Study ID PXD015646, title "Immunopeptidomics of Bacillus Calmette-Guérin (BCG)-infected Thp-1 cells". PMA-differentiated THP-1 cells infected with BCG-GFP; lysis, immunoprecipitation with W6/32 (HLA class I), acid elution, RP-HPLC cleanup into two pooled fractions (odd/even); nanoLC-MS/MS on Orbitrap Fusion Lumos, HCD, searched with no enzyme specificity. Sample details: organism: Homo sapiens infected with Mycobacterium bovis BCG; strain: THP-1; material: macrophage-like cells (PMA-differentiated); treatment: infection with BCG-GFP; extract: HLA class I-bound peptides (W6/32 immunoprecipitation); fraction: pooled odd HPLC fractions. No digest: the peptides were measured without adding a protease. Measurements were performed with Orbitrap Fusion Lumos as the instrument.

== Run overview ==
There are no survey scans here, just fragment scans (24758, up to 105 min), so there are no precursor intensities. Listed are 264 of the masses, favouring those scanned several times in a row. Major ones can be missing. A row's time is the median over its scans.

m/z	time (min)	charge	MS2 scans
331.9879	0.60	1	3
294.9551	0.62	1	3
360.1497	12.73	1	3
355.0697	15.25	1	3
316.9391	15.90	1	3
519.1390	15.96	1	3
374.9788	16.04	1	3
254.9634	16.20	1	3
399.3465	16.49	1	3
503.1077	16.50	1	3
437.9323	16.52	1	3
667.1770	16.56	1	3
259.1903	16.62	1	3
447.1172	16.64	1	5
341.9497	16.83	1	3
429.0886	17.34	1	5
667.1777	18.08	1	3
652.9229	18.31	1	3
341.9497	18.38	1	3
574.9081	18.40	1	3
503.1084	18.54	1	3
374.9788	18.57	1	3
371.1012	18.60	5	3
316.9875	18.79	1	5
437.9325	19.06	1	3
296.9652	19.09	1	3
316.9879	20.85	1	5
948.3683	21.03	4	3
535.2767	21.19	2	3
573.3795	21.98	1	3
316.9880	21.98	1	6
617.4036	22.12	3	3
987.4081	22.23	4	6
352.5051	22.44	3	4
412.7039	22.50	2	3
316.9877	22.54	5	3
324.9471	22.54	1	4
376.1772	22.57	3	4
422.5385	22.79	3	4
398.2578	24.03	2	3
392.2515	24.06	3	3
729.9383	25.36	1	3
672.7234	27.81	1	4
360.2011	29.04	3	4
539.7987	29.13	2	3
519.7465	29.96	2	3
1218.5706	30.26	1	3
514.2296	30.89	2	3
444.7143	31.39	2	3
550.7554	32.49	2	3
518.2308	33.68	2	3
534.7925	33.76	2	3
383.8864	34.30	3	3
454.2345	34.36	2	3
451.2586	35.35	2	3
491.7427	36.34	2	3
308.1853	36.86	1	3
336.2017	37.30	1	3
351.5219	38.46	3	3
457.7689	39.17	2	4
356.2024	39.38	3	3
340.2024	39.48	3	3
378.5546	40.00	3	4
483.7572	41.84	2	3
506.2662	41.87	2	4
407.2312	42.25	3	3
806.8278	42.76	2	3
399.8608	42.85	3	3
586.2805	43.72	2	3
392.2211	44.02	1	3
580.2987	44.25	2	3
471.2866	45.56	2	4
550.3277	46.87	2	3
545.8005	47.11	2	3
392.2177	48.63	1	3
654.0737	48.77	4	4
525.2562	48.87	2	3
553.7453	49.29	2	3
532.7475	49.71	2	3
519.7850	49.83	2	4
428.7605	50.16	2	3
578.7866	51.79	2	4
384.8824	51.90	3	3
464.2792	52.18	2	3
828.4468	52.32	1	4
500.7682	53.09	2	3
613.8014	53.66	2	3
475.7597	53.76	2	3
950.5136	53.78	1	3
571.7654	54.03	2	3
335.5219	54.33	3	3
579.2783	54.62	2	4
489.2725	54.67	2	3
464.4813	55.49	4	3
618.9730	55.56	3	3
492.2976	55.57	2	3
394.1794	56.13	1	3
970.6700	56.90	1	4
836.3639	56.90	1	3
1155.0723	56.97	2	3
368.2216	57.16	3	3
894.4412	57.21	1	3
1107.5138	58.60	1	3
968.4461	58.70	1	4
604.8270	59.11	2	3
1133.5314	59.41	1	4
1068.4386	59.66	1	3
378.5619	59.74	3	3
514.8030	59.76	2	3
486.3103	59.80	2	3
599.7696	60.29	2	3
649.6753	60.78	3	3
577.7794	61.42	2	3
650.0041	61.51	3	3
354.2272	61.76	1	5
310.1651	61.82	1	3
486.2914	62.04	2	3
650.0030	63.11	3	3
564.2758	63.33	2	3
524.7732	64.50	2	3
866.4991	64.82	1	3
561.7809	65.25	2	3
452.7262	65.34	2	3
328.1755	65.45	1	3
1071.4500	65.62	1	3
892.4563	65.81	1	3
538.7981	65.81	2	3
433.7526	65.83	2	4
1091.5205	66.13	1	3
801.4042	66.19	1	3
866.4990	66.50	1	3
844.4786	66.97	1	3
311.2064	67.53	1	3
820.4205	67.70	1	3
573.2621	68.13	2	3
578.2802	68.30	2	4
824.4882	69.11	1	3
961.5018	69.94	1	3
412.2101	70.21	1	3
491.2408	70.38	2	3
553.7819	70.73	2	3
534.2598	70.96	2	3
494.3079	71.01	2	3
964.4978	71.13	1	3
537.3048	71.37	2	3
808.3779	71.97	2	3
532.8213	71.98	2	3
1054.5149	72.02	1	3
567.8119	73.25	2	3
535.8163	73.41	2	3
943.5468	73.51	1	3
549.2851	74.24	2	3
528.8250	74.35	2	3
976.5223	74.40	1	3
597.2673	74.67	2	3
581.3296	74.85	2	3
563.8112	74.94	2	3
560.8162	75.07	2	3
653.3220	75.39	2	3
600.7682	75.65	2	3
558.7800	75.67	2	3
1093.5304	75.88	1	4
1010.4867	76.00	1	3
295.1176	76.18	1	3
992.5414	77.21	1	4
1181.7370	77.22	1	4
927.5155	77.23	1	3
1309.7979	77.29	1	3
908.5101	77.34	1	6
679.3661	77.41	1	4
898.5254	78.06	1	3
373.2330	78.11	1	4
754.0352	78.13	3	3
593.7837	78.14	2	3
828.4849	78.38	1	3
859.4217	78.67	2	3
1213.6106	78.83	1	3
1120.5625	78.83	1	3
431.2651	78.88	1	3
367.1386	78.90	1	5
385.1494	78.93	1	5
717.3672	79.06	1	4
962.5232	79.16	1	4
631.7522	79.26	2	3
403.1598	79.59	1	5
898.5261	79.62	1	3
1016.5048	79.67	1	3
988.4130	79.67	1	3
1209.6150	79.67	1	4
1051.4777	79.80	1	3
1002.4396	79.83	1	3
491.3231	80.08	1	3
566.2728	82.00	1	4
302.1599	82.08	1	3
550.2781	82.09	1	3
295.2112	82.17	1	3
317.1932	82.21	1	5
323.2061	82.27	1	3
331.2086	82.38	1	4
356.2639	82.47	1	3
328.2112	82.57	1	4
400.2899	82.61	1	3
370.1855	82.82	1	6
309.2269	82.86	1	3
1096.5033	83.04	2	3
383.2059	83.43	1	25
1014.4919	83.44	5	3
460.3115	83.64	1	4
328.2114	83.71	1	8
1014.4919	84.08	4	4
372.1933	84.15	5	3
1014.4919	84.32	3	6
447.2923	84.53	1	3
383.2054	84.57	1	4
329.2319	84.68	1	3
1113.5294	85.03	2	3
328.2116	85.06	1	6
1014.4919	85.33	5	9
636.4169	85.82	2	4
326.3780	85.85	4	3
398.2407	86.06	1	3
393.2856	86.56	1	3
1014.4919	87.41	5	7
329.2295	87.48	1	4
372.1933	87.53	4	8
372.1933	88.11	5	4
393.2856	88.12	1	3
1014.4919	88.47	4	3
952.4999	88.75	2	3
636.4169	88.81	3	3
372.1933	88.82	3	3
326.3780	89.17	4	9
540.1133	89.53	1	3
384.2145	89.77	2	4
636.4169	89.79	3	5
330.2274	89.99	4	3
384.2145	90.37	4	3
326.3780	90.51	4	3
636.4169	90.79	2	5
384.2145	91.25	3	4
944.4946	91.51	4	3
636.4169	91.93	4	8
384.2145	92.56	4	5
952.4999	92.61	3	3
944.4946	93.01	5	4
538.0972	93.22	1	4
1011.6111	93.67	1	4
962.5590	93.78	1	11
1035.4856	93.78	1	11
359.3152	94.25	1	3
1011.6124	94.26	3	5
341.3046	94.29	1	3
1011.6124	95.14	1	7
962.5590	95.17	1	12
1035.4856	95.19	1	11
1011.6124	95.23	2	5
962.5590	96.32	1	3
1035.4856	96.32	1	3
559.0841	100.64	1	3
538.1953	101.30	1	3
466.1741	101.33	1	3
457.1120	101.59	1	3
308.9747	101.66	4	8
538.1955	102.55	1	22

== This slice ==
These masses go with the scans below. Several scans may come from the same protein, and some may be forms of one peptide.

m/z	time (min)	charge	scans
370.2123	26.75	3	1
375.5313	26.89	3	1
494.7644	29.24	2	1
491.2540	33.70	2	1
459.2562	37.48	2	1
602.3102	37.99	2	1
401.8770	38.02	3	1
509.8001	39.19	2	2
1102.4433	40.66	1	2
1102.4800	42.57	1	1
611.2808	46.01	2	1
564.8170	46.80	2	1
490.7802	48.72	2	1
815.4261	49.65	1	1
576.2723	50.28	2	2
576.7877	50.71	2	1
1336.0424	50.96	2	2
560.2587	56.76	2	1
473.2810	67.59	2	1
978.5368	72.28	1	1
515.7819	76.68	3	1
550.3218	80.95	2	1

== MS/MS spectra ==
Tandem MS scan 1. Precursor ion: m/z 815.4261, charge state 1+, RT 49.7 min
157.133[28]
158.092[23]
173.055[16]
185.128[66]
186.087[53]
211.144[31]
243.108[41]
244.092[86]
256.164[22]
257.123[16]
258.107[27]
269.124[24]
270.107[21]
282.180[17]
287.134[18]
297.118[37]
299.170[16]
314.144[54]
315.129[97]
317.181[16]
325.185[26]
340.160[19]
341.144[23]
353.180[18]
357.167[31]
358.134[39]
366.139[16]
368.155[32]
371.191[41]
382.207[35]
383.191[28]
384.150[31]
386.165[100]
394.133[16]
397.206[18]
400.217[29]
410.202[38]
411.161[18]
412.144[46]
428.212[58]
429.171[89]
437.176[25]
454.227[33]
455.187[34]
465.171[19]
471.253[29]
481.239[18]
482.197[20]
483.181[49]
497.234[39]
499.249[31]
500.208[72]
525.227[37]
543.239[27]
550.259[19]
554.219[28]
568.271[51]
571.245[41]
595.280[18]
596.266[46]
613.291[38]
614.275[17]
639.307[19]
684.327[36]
Assigned peaks: a2 157.133, b2 185.128, internal-GAN 243.108, internal-ADG 244.092, b3 256.164, internal-ANA 257.123, internal-AAD 258.107, y3-H2O 299.170, internal-GANA 314.144, internal-AADG 315.129, y3 317.181, b4-H2O 353.180, internal-DGAN 358.134, b4 371.191, a5 400.217, b5-H2O 410.202, b5 428.212, a6 471.253, b6-H2O 481.239, b6 499.249, y6-NH3 543.239, b7-H2O 595.280, b7-NH3 596.266, b7 613.291, y7-NH3 614.275, b8 684.327
Proposed peptide: IAADGANAL
Confidence: likely
Other contenders: AADGANALL [unlikely]
Protein: RNA polymerase II-associated protein 3 (RPAP3, Q9H6T3, Homo sapiens), if the peptide is right

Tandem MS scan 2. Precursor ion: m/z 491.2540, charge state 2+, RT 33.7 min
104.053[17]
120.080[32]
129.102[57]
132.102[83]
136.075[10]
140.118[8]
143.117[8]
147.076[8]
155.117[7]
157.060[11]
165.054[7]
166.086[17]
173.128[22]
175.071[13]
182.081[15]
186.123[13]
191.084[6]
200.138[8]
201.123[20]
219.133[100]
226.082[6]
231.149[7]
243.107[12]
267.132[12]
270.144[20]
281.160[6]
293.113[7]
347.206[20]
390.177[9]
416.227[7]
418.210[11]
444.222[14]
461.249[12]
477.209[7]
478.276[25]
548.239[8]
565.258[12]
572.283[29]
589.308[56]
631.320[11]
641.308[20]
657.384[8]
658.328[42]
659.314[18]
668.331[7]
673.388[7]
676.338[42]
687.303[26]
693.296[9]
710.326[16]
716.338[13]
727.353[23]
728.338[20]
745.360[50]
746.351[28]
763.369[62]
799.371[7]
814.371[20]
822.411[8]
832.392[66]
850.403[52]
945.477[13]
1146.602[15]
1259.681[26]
Assigned peaks: imm F 120.080, y1 132.102, internal-SS-CO 147.076, internal-SS-H2O 157.060, internal-SS 175.071, b2 200.138, y2-H2O 201.123, y2 219.133, internal-NQ 243.107, b3 347.206, internal-FNQ 390.177, b4-NH3 444.222, b4 461.249, internal-FNQS 477.209, b5-NH3 572.283, b5 589.308, b6-H2O 658.328, b6-NH3 659.314, b6 676.338, b7-H2O 745.360, b7-NH3 746.351, b7 763.369, a8 822.411, b8-H2O 832.392, b8 850.403
Proposed peptide: KAFNQSSSL
Confidence: confident
Other contenders: n/a
Protein: Zinc finger protein 93 (ZNF93, P35789, Homo sapiens) (or a close relative)

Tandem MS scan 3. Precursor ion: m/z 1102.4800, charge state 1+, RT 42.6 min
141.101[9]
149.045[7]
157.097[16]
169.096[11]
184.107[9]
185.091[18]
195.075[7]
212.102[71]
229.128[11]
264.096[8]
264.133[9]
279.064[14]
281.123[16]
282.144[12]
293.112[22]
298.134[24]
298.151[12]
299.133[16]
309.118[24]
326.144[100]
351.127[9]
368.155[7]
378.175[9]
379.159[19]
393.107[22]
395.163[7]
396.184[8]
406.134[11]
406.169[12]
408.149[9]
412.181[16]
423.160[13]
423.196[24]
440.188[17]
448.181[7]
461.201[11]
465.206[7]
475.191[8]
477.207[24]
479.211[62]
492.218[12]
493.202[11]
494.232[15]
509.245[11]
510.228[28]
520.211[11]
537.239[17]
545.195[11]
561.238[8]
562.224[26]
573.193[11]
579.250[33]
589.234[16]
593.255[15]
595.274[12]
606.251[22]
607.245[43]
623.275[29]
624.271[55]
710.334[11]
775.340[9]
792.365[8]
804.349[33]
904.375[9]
Assigned peaks: a2 157.097, b2 185.091, y2-H2O 293.112, b3 299.133, internal-NPN 326.144, b4 396.184, internal-NPAE 412.181, internal-PNPN 423.196, internal-NPNN 440.188, y4-H2O 461.201, y4 479.211, b5-H2O 492.218, b5-NH3 493.202, internal-PNNPA 494.232, b5 510.228, internal-PNPNN 537.239, y5 593.255, b6-NH3 607.245, internal-PNNPAE 623.275, b6 624.271, b8-NH3 775.340, b8 792.365, y7 804.349, b9-NH3 904.375
Proposed peptide: SPNPNNPAEY
Confidence: confident
Other contenders: n/a
Protein: Zinc finger FYVE domain-containing protein 9 (ZFYVE9, O95405, Homo sapiens)

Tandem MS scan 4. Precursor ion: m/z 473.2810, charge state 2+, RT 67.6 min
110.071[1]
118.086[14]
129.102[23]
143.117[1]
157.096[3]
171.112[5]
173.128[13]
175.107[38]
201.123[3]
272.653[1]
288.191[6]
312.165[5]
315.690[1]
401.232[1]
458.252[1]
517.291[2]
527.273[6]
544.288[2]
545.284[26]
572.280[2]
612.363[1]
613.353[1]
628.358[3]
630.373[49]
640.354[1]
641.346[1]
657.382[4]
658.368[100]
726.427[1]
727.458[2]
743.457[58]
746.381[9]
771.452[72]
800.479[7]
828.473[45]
Assigned peaks: y1 118.086, internal-LG-CO 143.117, y2-H2O 157.096, internal-LG 171.112, internal-SI-CO 173.128, y2 175.107, internal-SI 201.123, y3 288.191, b3 401.232, b4 458.252, a5 517.291, b5-H2O 527.273, b5 545.284, a6 630.373, b6-H2O 640.354, b6-NH3 641.346, b6 658.368, a7 743.457, b7 771.452, a8 800.479, b8 828.473
Proposed peptide: RLMGSILGV
Confidence: confident
Other contenders: n/a
Protein: Thyroid receptor-interacting protein 11 (TRIP11, Q15643, Homo sapiens)

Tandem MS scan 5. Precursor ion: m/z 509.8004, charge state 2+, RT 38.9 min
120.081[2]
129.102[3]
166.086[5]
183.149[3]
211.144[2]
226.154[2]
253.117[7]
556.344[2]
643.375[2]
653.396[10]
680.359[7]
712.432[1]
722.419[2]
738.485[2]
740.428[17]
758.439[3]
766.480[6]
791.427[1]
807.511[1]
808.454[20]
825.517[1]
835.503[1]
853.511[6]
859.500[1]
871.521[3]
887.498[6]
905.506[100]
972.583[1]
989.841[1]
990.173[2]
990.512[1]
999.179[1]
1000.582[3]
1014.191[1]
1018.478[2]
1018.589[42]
Assigned peaks: imm F 120.081, y1 166.086, a2 183.149, b2 211.144, internal-PK 226.154, y2 253.117, b6 653.396, y6 680.359, a7 738.485, b7 766.480, y7-NH3 791.427, y7 808.454, a8 825.517, b8-H2O 835.503, b8 853.511, y8-H2O 887.498, y8 905.506, prec 1018.589
Proposed peptide: LPKKEGLSF
Confidence: probable
Other contenders: n/a
Protein: Rab11 family-interacting protein 1 (RAB11FIP1, Q6WKZ4, Homo sapiens)

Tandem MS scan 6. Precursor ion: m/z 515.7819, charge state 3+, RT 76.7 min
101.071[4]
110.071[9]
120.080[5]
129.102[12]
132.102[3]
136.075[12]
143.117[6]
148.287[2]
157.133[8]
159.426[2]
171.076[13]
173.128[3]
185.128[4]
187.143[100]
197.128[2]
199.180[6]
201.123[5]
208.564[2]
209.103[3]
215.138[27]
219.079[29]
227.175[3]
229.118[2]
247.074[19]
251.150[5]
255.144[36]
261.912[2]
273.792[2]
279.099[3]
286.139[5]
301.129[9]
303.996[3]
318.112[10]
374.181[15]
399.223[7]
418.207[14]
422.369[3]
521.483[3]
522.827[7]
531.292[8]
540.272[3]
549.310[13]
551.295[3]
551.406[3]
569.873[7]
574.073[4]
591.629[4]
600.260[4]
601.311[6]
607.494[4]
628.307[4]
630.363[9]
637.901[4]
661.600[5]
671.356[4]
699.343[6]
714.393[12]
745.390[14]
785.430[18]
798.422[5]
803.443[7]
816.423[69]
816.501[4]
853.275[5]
Assigned peaks: -
Proposed peptide: no peptide assigned
Seems to contain ions of: DMALNIHAF (2+, m/z 516.25): b2 247.074, b3 318.112, y3 374.181, y5 601.311, y6 714.393, y7 785.430

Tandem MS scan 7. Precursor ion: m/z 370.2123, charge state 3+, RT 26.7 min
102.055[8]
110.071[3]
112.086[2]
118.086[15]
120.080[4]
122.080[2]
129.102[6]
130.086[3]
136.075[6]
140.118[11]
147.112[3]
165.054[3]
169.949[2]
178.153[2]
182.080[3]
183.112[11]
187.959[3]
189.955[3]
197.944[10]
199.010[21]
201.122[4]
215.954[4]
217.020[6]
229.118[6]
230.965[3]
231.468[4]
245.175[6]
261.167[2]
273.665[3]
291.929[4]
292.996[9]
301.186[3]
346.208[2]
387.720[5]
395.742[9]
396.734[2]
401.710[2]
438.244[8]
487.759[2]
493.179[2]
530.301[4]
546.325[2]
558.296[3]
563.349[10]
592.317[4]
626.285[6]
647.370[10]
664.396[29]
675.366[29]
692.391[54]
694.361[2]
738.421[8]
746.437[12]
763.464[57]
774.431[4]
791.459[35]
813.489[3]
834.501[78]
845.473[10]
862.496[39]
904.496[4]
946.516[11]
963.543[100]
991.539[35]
Assigned peaks: imm E 102.055, imm H 110.071, imm R-NH3 112.086, y1 118.086, y2-H2O 229.118, b6-NH3^2 387.720, b8-NH3^2 487.759, a5 664.396, b5-NH3 675.366, b5 692.391, a6 763.464, b6-NH3 774.431, b6 791.459, a7 834.501, b7-NH3 845.473, b7 862.496, a8 963.543, b8 991.539
Proposed peptide: RLREHVAEV
Confidence: confident
Other contenders: n/a
Protein: Glyoxalase (A5760_12850, A0A1A0VH12, Mycobacterium colombiense)

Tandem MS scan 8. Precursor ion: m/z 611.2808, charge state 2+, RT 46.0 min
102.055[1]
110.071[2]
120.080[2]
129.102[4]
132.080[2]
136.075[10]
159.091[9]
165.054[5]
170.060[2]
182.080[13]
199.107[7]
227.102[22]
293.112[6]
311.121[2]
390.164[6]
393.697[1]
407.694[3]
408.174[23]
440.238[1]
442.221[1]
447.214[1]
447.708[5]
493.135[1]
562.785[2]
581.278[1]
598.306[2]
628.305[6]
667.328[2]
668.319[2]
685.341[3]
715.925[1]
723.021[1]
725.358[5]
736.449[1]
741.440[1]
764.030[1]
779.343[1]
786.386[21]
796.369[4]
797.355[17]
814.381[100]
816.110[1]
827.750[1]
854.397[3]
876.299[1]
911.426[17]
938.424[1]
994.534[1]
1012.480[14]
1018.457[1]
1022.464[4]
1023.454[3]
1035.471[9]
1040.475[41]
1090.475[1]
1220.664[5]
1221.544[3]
Assigned peaks: imm E 102.055, imm Y 136.075, imm W 159.091, y1 182.080, internal-EP-CO 199.107, internal-EP 227.102, y2-H2O 293.112, y2 311.121, y3-H2O 390.164, b7^2 407.694, y3 408.174, b3 440.238, b8-H2O^2 447.214, b8-NH3^2 447.708, b5-NH3 581.278, b5 598.306, internal-PRGTSE 628.305, b6-H2O 667.328, b6-NH3 668.319, b6 685.341, a7 786.386, b7-H2O 796.369, b7-NH3 797.355, b7 814.381, b8 911.426, y8 938.424, a9 1012.480, b9-H2O 1022.464, b9-NH3 1023.454, y9 1035.471, b9 1040.475, prec 1221.544
Proposed peptide: WPRGTSEPEY
Confidence: confident
Other contenders: n/a
Protein: Autophagy-related protein 2 homolog A (ATG2A, Q2TAZ0, Homo sapiens)

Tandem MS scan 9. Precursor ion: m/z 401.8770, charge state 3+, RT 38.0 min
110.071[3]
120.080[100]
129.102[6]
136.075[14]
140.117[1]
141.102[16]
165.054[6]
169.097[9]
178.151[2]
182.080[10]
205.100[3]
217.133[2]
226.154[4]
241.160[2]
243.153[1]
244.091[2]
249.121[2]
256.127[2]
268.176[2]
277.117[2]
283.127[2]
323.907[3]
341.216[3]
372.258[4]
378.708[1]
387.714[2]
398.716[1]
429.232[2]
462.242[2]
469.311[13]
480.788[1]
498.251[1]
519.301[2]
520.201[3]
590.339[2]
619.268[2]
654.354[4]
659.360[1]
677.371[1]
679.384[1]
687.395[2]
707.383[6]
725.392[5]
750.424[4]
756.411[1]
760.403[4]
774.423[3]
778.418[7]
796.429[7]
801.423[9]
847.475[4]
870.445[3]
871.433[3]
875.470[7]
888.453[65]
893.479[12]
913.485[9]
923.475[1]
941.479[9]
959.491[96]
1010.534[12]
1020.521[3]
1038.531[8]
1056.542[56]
Assigned peaks: imm F 120.080, imm Y 136.075, internal-PA-CO 141.102, internal-PA 169.097, y1 182.080, a2 217.133, internal-PAS 256.127, y2 283.127, internal-ASFR 462.242, y4 498.251, internal-SFRK 519.301, y5 654.354, internal-PASFRK 687.395, y6 801.423, y7-H2O 870.445, y7-NH3 871.433, y7 888.453, y8-H2O 941.479, y8 959.491, y9-H2O 1038.531, y9 1056.542
Proposed peptide: FPASFRKSTY
Confidence: confident
Other contenders: n/a
Protein: Zinc finger protein 512 (ZNF512, Q96ME7, Homo sapiens)

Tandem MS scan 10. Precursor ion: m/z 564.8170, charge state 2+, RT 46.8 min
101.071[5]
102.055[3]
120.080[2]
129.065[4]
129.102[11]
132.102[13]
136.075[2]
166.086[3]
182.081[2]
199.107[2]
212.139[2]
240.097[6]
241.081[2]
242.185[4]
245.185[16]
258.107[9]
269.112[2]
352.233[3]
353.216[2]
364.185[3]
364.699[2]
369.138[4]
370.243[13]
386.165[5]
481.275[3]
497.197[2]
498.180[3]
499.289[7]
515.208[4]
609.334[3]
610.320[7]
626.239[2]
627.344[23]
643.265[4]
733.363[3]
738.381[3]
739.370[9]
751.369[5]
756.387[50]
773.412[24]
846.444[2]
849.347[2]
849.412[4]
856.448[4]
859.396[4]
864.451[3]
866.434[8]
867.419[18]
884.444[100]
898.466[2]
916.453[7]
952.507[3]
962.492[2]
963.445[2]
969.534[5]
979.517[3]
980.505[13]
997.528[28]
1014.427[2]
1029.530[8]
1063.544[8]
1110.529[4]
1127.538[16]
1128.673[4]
Assigned peaks: imm Q 101.071, imm E 102.055, y1 132.102, internal-QE-H2O 240.097, b2 242.185, y2 245.185, internal-QE 258.107, b3-H2O 352.233, b3-NH3 353.216, b3 370.243, internal-QEQ 386.165, b4-H2O 481.275, b4 499.289, internal-QEQE 515.208, b5-H2O 609.334, b5-NH3 610.320, b5 627.344, b6-H2O 738.381, b6 756.387, a7 856.448, b7-H2O 866.434, b7-NH3 867.419, b7 884.444, a8 969.534, b8-H2O 979.517, b8-NH3 980.505, b8 997.528
Proposed peptide: KLQEQEQLL
Confidence: confident
Other contenders: n/a
Protein: Guanylate-binding protein 1 (GBP1, P32455, Homo sapiens)

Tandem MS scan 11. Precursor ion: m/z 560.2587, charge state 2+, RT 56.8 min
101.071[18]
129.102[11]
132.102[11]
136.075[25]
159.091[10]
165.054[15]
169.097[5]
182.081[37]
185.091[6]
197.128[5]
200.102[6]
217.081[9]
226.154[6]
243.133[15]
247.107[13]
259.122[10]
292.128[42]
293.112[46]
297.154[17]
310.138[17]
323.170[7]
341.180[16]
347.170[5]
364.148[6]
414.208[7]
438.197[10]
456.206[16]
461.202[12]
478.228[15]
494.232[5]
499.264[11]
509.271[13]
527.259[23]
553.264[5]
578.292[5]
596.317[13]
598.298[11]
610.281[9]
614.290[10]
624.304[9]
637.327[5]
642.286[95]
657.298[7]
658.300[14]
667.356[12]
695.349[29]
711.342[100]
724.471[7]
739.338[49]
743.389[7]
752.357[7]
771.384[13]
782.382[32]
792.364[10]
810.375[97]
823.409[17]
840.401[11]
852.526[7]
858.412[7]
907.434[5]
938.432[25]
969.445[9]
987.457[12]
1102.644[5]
Assigned peaks: imm Q 101.071, imm Y 136.075, imm W 159.091, internal-PA 169.097, y1 182.081, a2 185.091, internal-AQ 200.102, internal-PK 226.154, y2-H2O 292.128, y2-NH3 293.112, internal-PAQ 297.154, y2 310.138, b3-H2O 323.170, b3 341.180, y3-NH3 364.148, b4-H2O 438.197, b4 456.206, y4-NH3 461.202, y4 478.228, y8-NH3^2 494.232, internal-PKDW 527.259, a5 614.290, b5 642.286, internal-PKDWPA 695.349, a6 711.342, b6 739.338, a7 782.382, b7-H2O 792.364, b7 810.375, y7 907.434, b8 938.432, y8-NH3 987.457
Proposed peptide: DPKDWPAQY
Confidence: confident
Other contenders: n/a
Protein: Non-structural maintenance of chromosomes element 3 homolog (NSMCE3, Q96MG7, Homo sapiens)

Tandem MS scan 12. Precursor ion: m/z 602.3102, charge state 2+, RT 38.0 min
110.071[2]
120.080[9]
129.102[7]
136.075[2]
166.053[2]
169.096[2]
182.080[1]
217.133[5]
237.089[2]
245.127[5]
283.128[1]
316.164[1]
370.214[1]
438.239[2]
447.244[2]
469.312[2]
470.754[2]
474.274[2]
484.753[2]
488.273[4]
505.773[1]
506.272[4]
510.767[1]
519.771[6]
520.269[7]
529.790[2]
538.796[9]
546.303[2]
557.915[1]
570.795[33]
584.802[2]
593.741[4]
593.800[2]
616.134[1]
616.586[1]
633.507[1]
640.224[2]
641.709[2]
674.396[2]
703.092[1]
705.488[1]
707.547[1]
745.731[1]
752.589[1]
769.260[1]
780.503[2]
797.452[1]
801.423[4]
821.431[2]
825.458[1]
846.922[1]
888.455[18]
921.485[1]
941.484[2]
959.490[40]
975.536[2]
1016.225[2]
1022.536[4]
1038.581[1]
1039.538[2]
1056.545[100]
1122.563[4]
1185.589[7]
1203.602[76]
Same neutral mass as scan 9, at another charge and at about the same time. Shared peaks include that scan's y1, y2, y6, y7, y8 and y9.
Assigned peaks: imm F 120.080, imm Y 136.075, internal-PA 169.096, y1 182.080, a2 217.133, b2 245.127, y2 283.128, b3 316.164, y9-H2O^2 519.771, y9-NH3^2 520.269, prec-NH3^2 593.800, y6 801.423, y7 888.455, b8 921.485, y8-H2O 941.484, y8 959.490, b9 1022.536, y9 1056.545, prec 1203.602
Proposed peptide: FPASFRKSTY
Confidence: confident
Other contenders: n/a
Protein: Zinc finger protein 512 (ZNF512, Q96ME7, Homo sapiens)

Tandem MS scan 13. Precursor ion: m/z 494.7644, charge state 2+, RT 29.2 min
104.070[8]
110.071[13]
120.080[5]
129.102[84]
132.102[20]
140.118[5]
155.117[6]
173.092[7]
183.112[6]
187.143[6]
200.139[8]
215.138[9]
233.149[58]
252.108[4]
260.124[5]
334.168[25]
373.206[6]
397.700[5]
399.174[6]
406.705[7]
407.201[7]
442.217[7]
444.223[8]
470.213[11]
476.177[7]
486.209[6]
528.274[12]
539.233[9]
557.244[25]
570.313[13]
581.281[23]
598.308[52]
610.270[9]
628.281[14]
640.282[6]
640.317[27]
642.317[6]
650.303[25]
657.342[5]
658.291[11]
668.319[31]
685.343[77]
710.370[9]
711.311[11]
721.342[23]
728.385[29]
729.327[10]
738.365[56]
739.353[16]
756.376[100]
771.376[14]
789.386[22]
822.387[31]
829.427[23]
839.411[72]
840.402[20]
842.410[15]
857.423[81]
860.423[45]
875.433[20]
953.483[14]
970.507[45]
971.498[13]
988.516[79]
Assigned peaks: imm H 110.071, imm F 120.080, y1 132.102, internal-AT 173.092, b2-NH3 183.112, b2 200.139, y2-H2O 215.138, y2 233.149, internal-NH 252.108, internal-SAT 260.124, b6-H2O^2 334.168, y4-H2O 373.206, internal-FNH 399.174, b4-NH3 444.223, internal-AFNH 470.213, internal-FNHS 486.209, y5 528.274, a5 570.313, b5-NH3 581.281, b5 598.308, y6 642.317, a6 657.342, b6 685.343, a7 728.385, b7-H2O 738.365, b7-NH3 739.353, b7 756.376, y7-H2O 771.376, y7 789.386, a8 829.427, b8-H2O 839.411, b8-NH3 840.402, y8-H2O 842.410, b8 857.423, y8 860.423, prec 988.516
Proposed peptide: KAFNHSATL
Confidence: confident
Other contenders: n/a
Protein: Zinc finger protein 93 (ZNF93, P35789, Homo sapiens)

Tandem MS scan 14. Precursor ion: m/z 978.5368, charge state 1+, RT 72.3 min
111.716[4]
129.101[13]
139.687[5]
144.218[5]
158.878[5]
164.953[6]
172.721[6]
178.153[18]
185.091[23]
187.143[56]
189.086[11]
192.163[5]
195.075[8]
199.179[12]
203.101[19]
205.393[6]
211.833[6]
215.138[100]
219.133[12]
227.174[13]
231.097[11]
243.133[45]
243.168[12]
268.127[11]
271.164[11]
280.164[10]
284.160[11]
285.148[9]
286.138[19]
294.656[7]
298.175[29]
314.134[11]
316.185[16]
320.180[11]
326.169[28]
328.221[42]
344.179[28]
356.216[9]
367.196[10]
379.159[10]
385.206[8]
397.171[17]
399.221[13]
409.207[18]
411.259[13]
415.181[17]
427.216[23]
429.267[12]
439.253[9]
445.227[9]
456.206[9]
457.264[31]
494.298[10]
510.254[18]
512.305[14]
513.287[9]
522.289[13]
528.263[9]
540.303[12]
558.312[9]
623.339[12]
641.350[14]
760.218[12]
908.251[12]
Assigned peaks: a2 187.143, b2 215.138, y2 219.133, y3 320.180, internal-LET-H2O 326.169, b3 328.221, internal-LET 344.179, internal-LLE 356.216, a4 429.267, b4-H2O 439.253, internal-LETT 445.227, b4 457.264, b5-H2O 540.303, b5 558.312, b6-H2O 641.350
Proposed peptide: TLLETTTSL
Confidence: confident
Other contenders: n/a
Protein: Vacuolar protein sorting-associated protein 8 homolog (VPS8, Q8N3P4, Homo sapiens)

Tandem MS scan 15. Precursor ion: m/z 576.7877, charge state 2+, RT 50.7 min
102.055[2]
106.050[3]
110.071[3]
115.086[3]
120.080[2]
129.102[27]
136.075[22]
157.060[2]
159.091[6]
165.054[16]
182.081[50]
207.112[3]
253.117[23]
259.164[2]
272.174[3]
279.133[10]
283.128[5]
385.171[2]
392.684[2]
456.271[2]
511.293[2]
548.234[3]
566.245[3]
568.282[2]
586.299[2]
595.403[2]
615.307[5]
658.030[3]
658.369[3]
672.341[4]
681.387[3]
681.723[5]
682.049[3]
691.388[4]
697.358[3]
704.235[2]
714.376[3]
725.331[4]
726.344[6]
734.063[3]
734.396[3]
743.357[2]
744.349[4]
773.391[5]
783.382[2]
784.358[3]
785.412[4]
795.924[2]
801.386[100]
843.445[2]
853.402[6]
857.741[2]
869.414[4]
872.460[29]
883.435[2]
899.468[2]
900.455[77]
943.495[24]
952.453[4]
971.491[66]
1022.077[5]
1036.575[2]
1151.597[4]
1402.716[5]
Assigned peaks: imm E 102.055, imm Y 136.075, imm W 159.091, y1 182.081, y2 253.117, a2 272.174, b6-NH3^2 392.684, b3 456.271, b5 672.341, a6 773.391, b6-H2O 783.382, b6-NH3 784.358, b6 801.386, y7 853.402, a7 872.460, b7-NH3 883.435, b7 900.455, a8 943.495, b8 971.491
Proposed peptide: WIRSEEVAY
Confidence: confident
Other contenders: n/a
Protein: Armadillo repeat-containing X-linked protein 4 (ARMCX4, Q5H9R4, Homo sapiens)

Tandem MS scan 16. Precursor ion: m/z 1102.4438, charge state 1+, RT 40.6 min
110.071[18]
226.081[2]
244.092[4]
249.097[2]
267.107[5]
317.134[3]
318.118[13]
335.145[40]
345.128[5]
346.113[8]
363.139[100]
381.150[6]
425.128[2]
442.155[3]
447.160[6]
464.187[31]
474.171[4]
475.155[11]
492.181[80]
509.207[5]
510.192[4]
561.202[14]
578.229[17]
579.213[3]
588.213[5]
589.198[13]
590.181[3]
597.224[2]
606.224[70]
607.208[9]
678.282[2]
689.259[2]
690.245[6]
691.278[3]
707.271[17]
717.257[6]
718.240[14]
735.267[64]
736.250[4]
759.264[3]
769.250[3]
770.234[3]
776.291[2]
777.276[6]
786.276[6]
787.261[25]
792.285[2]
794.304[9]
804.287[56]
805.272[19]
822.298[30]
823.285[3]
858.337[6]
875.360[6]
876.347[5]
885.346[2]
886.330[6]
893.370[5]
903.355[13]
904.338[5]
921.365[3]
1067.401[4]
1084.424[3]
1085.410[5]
Assigned peaks: imm H 110.071, b2 226.081, internal-EN 244.092, internal-HE-H2O 249.097, internal-HE 267.107, a3 335.145, b3 363.139, internal-NHE 381.150, a4 464.187, b4-H2O 474.171, b4-NH3 475.155, b4 492.181, internal-HENE 510.192, a5 578.229, b5-H2O 588.213, b5-NH3 589.198, b5 606.224, a6 707.271, b6-H2O 717.257, b6-NH3 718.240, b6 735.267, a7 794.304, b7-H2O 804.287, b7-NH3 805.272, b7 822.298, a8 893.370, b8-H2O 903.355, b8-NH3 904.338, b8 921.365, prec-H2O 1084.424, prec-NH3 1085.410
Proposed peptide: (pyro)-QNHENESVY
Confidence: confident
Other contenders: n/a
Protein: Importin subunit alpha-1 (KPNA2, P52292, Homo sapiens)

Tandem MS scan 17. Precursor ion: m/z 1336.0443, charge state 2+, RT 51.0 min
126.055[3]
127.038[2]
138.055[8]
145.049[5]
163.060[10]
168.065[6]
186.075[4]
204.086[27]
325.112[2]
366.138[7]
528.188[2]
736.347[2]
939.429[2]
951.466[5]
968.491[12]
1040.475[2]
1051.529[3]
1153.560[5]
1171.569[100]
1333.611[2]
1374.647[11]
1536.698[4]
Assigned peaks: -
Proposed peptide: none found

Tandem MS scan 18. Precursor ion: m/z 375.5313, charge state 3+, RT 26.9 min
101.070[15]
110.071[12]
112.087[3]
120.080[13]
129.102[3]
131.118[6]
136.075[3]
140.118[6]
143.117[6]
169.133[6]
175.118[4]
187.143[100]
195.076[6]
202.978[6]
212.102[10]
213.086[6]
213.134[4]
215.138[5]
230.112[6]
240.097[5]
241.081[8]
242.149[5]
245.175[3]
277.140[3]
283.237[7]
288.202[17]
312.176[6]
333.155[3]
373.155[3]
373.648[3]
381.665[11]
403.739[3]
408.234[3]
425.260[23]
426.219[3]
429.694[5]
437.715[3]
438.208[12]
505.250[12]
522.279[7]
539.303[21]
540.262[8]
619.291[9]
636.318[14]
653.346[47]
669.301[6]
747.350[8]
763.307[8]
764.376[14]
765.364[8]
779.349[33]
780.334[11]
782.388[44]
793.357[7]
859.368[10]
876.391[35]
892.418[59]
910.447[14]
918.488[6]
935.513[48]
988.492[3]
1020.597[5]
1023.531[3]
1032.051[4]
Assigned peaks: imm Q 101.070, imm H 110.071, imm R-NH3 112.087, a2 187.143, y3^2 213.134, b2 215.138, internal-LQ 242.149, y2 288.202, y3-NH3 408.234, y3 425.260, y4-NH3 522.279, y4 539.303, y5-NH3 636.318, y5 653.346, y6-H2O 764.376, y6-NH3 765.364, y6 782.388, y7 910.447, y8 1023.531
Proposed peptide: TLQENNHRL
Confidence: confident
Other contenders: n/a
Protein: Thyroid receptor-interacting protein 11 (TRIP11, Q15643, Homo sapiens)

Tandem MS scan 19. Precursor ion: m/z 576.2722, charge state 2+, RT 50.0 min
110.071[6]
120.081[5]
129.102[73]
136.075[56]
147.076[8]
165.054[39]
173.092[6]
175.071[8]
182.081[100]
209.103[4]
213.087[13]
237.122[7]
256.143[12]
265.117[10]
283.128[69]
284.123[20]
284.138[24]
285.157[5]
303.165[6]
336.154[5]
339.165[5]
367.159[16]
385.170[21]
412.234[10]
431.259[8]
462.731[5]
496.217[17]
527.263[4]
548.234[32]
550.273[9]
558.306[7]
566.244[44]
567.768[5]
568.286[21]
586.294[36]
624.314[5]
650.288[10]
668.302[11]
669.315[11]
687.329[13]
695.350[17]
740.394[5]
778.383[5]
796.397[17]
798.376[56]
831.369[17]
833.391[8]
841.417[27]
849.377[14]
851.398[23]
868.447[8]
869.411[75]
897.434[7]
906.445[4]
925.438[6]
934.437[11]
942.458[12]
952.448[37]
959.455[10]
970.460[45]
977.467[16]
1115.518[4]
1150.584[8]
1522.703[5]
Assigned peaks: imm Y 136.075, a2 147.076, internal-AT 173.092, b2 175.071, y1 182.081, internal-PD 213.087, internal-PW-CO 256.143, y2-H2O 265.117, y2 283.128, internal-PDA 284.123, internal-PW 284.138, b3-H2O 285.157, b3 303.165, y3-H2O 336.154, internal-PDAT 385.170, internal-KPW 412.234, internal-PWPD 496.217, y5-H2O 548.234, a5 558.306, y5 566.244, b5-H2O 568.286, b5 586.294, internal-PWPDAT 668.302, b7 798.376, y7-H2O 831.369, a8 841.417, y7 849.377, b8-H2O 851.398, b8 869.411, a9 942.458, b9-H2O 952.448, y8-H2O 959.455, b9 970.460, y8 977.467
Proposed peptide: SSKPWPDATY
Confidence: confident
Other contenders: n/a
Protein: Thyroid hormone receptor-associated protein 3 (THRAP3, Q9Y2W1, Homo sapiens)

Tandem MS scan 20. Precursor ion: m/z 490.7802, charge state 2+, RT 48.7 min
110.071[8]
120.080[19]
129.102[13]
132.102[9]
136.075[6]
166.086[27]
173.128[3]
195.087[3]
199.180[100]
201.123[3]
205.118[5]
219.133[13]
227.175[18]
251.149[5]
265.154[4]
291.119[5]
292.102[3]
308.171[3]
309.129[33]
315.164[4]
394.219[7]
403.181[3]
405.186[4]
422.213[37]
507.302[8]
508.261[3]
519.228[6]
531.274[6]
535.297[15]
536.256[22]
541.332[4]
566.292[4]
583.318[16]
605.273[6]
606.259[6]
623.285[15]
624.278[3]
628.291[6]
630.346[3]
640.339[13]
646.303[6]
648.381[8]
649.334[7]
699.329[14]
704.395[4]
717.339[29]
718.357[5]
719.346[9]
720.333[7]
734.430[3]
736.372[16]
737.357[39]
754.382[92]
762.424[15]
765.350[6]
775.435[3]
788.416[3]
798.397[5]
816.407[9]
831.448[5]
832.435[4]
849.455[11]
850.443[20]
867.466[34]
Assigned peaks: imm H 110.071, y1 132.102, internal-GH 195.087, a2 199.180, y2-H2O 201.123, y2 219.133, b2 227.175, internal-HL 251.149, internal-GHL 308.171, internal-NGH 309.129, y3-H2O 315.164, internal-INGH 422.213, a5 507.302, b5 535.297, y5-NH3 566.292, y5 583.318, y6 640.339, b6 648.381, a7 734.430, y7-H2O 736.372, y7-NH3 737.357, y7 754.382, b7 762.424, b8-H2O 831.448, b8-NH3 832.435, b8 849.455, y8-NH3 850.443, y8 867.466
Proposed peptide: LINGHLNSL
Confidence: confident
Other contenders: n/a
Protein: LIM domain transcription factor LMO4 (LMO4, P61968, Homo sapiens)

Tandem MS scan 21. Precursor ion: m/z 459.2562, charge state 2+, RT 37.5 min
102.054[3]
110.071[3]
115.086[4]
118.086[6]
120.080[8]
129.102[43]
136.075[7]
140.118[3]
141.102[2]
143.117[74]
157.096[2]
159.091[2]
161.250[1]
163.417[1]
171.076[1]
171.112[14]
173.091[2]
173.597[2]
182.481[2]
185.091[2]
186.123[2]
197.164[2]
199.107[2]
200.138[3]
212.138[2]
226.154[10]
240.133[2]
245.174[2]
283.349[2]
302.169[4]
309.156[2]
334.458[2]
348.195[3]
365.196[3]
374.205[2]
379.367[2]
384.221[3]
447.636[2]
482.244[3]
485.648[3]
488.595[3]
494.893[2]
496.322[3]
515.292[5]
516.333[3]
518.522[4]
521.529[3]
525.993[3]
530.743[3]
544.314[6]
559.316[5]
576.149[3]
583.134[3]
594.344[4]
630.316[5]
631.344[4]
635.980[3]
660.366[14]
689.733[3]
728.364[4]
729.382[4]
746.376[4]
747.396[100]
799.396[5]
Assigned peaks: y1 118.086, a2 143.117, internal-PS-CO 157.096, b2 171.112, internal-PS 185.091, internal-TP 199.107, b3-H2O 240.133, y3 302.169, b7-H2O^2 348.195, y7-H2O^2 365.196, y7^2 374.205, b5 515.292, y5 559.316, y6 660.366, y7-H2O 729.382, y7 747.396
Proposed peptide: GLSTRTPSV
Confidence: confident
Other contenders: n/a
Protein: Zinc finger protein 362 (ZNF362, Q5T0B9, Homo sapiens)

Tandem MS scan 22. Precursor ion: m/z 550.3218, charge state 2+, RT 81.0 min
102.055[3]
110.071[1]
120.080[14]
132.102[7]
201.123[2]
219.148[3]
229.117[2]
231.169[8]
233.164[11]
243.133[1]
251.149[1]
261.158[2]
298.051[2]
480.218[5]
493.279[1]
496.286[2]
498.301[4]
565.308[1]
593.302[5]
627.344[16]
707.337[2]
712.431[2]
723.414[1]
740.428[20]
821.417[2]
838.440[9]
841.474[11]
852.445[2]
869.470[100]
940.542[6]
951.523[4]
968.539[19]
Assigned peaks: imm E 102.055, y1 132.102, internal-LD-CO 201.123, internal-LD 229.117, y2 231.169, internal-EL 243.133, b4 498.301, b5 627.344, a6 712.431, b6 740.428, a7 841.474, b7-NH3 852.445, b7 869.470, a8 940.542, b8 968.539
Proposed peptide: RLLDELEVL
Confidence: confident
Other contenders: n/a
Protein: IGF-like family receptor 1 (IGFLR1, Q9H665, Homo sapiens)

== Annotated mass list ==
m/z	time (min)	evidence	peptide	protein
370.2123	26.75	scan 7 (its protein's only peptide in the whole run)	RLREHVAEV	Glyoxalase (A0A1A0VH12) (rests on one peptide)
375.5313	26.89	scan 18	TLQENNHRL	TRIP11
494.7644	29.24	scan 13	KAFNHSATL	ZNF93
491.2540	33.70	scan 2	KAFNQSSSL	ZNF93 (or a close relative)
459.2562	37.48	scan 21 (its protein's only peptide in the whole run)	GLSTRTPSV	ZNF362 (rests on one peptide)
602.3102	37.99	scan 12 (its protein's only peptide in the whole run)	FPASFRKSTY	ZNF512 (rests on one peptide)
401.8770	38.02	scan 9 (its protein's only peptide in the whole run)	FPASFRKSTY	ZNF512 (rests on one peptide)
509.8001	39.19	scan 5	LPKKEGLSF	RAB11FIP1
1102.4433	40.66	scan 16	(pyro)-QNHENESVY	KPNA2
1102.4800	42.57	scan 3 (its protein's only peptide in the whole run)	SPNPNNPAEY	ZFYVE9 (rests on one peptide)
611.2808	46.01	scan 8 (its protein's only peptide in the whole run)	WPRGTSEPEY	ATG2A (rests on one peptide)
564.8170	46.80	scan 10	KLQEQEQLL	GBP1
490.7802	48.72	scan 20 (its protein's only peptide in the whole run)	LINGHLNSL	LMO4 (rests on one peptide)
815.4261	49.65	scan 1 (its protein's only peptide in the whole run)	IAADGANAL (uncertain)	RPAP3, if the peptide is right (rests on one peptide)
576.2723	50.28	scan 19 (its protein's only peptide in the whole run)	SSKPWPDATY	THRAP3 (rests on one peptide)
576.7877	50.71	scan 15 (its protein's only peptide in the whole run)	WIRSEEVAY	ARMCX4 (rests on one peptide)
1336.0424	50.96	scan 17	not assigned	-
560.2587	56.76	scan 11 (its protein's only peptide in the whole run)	DPKDWPAQY	NSMCE3 (rests on one peptide)
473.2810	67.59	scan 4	RLMGSILGV	TRIP11
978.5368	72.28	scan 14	TLLETTTSL	VPS8
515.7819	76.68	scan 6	not assigned	-
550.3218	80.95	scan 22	RLLDELEVL	IGFLR1

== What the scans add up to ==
- Scans 2 and 13: 2 peptides of Zinc finger protein 93 (ZNF93, P35789, Homo sapiens). These scans cover residues 460-468 and 572-580 of its 620 residues. 1 of the peptides could also come from a close relative.
- Scans 4 and 18: 2 peptides of Thyroid receptor-interacting protein 11 (TRIP11, Q15643, Homo sapiens). These scans cover residues 1365-1373 and 1804-1812 of its 1979 residues.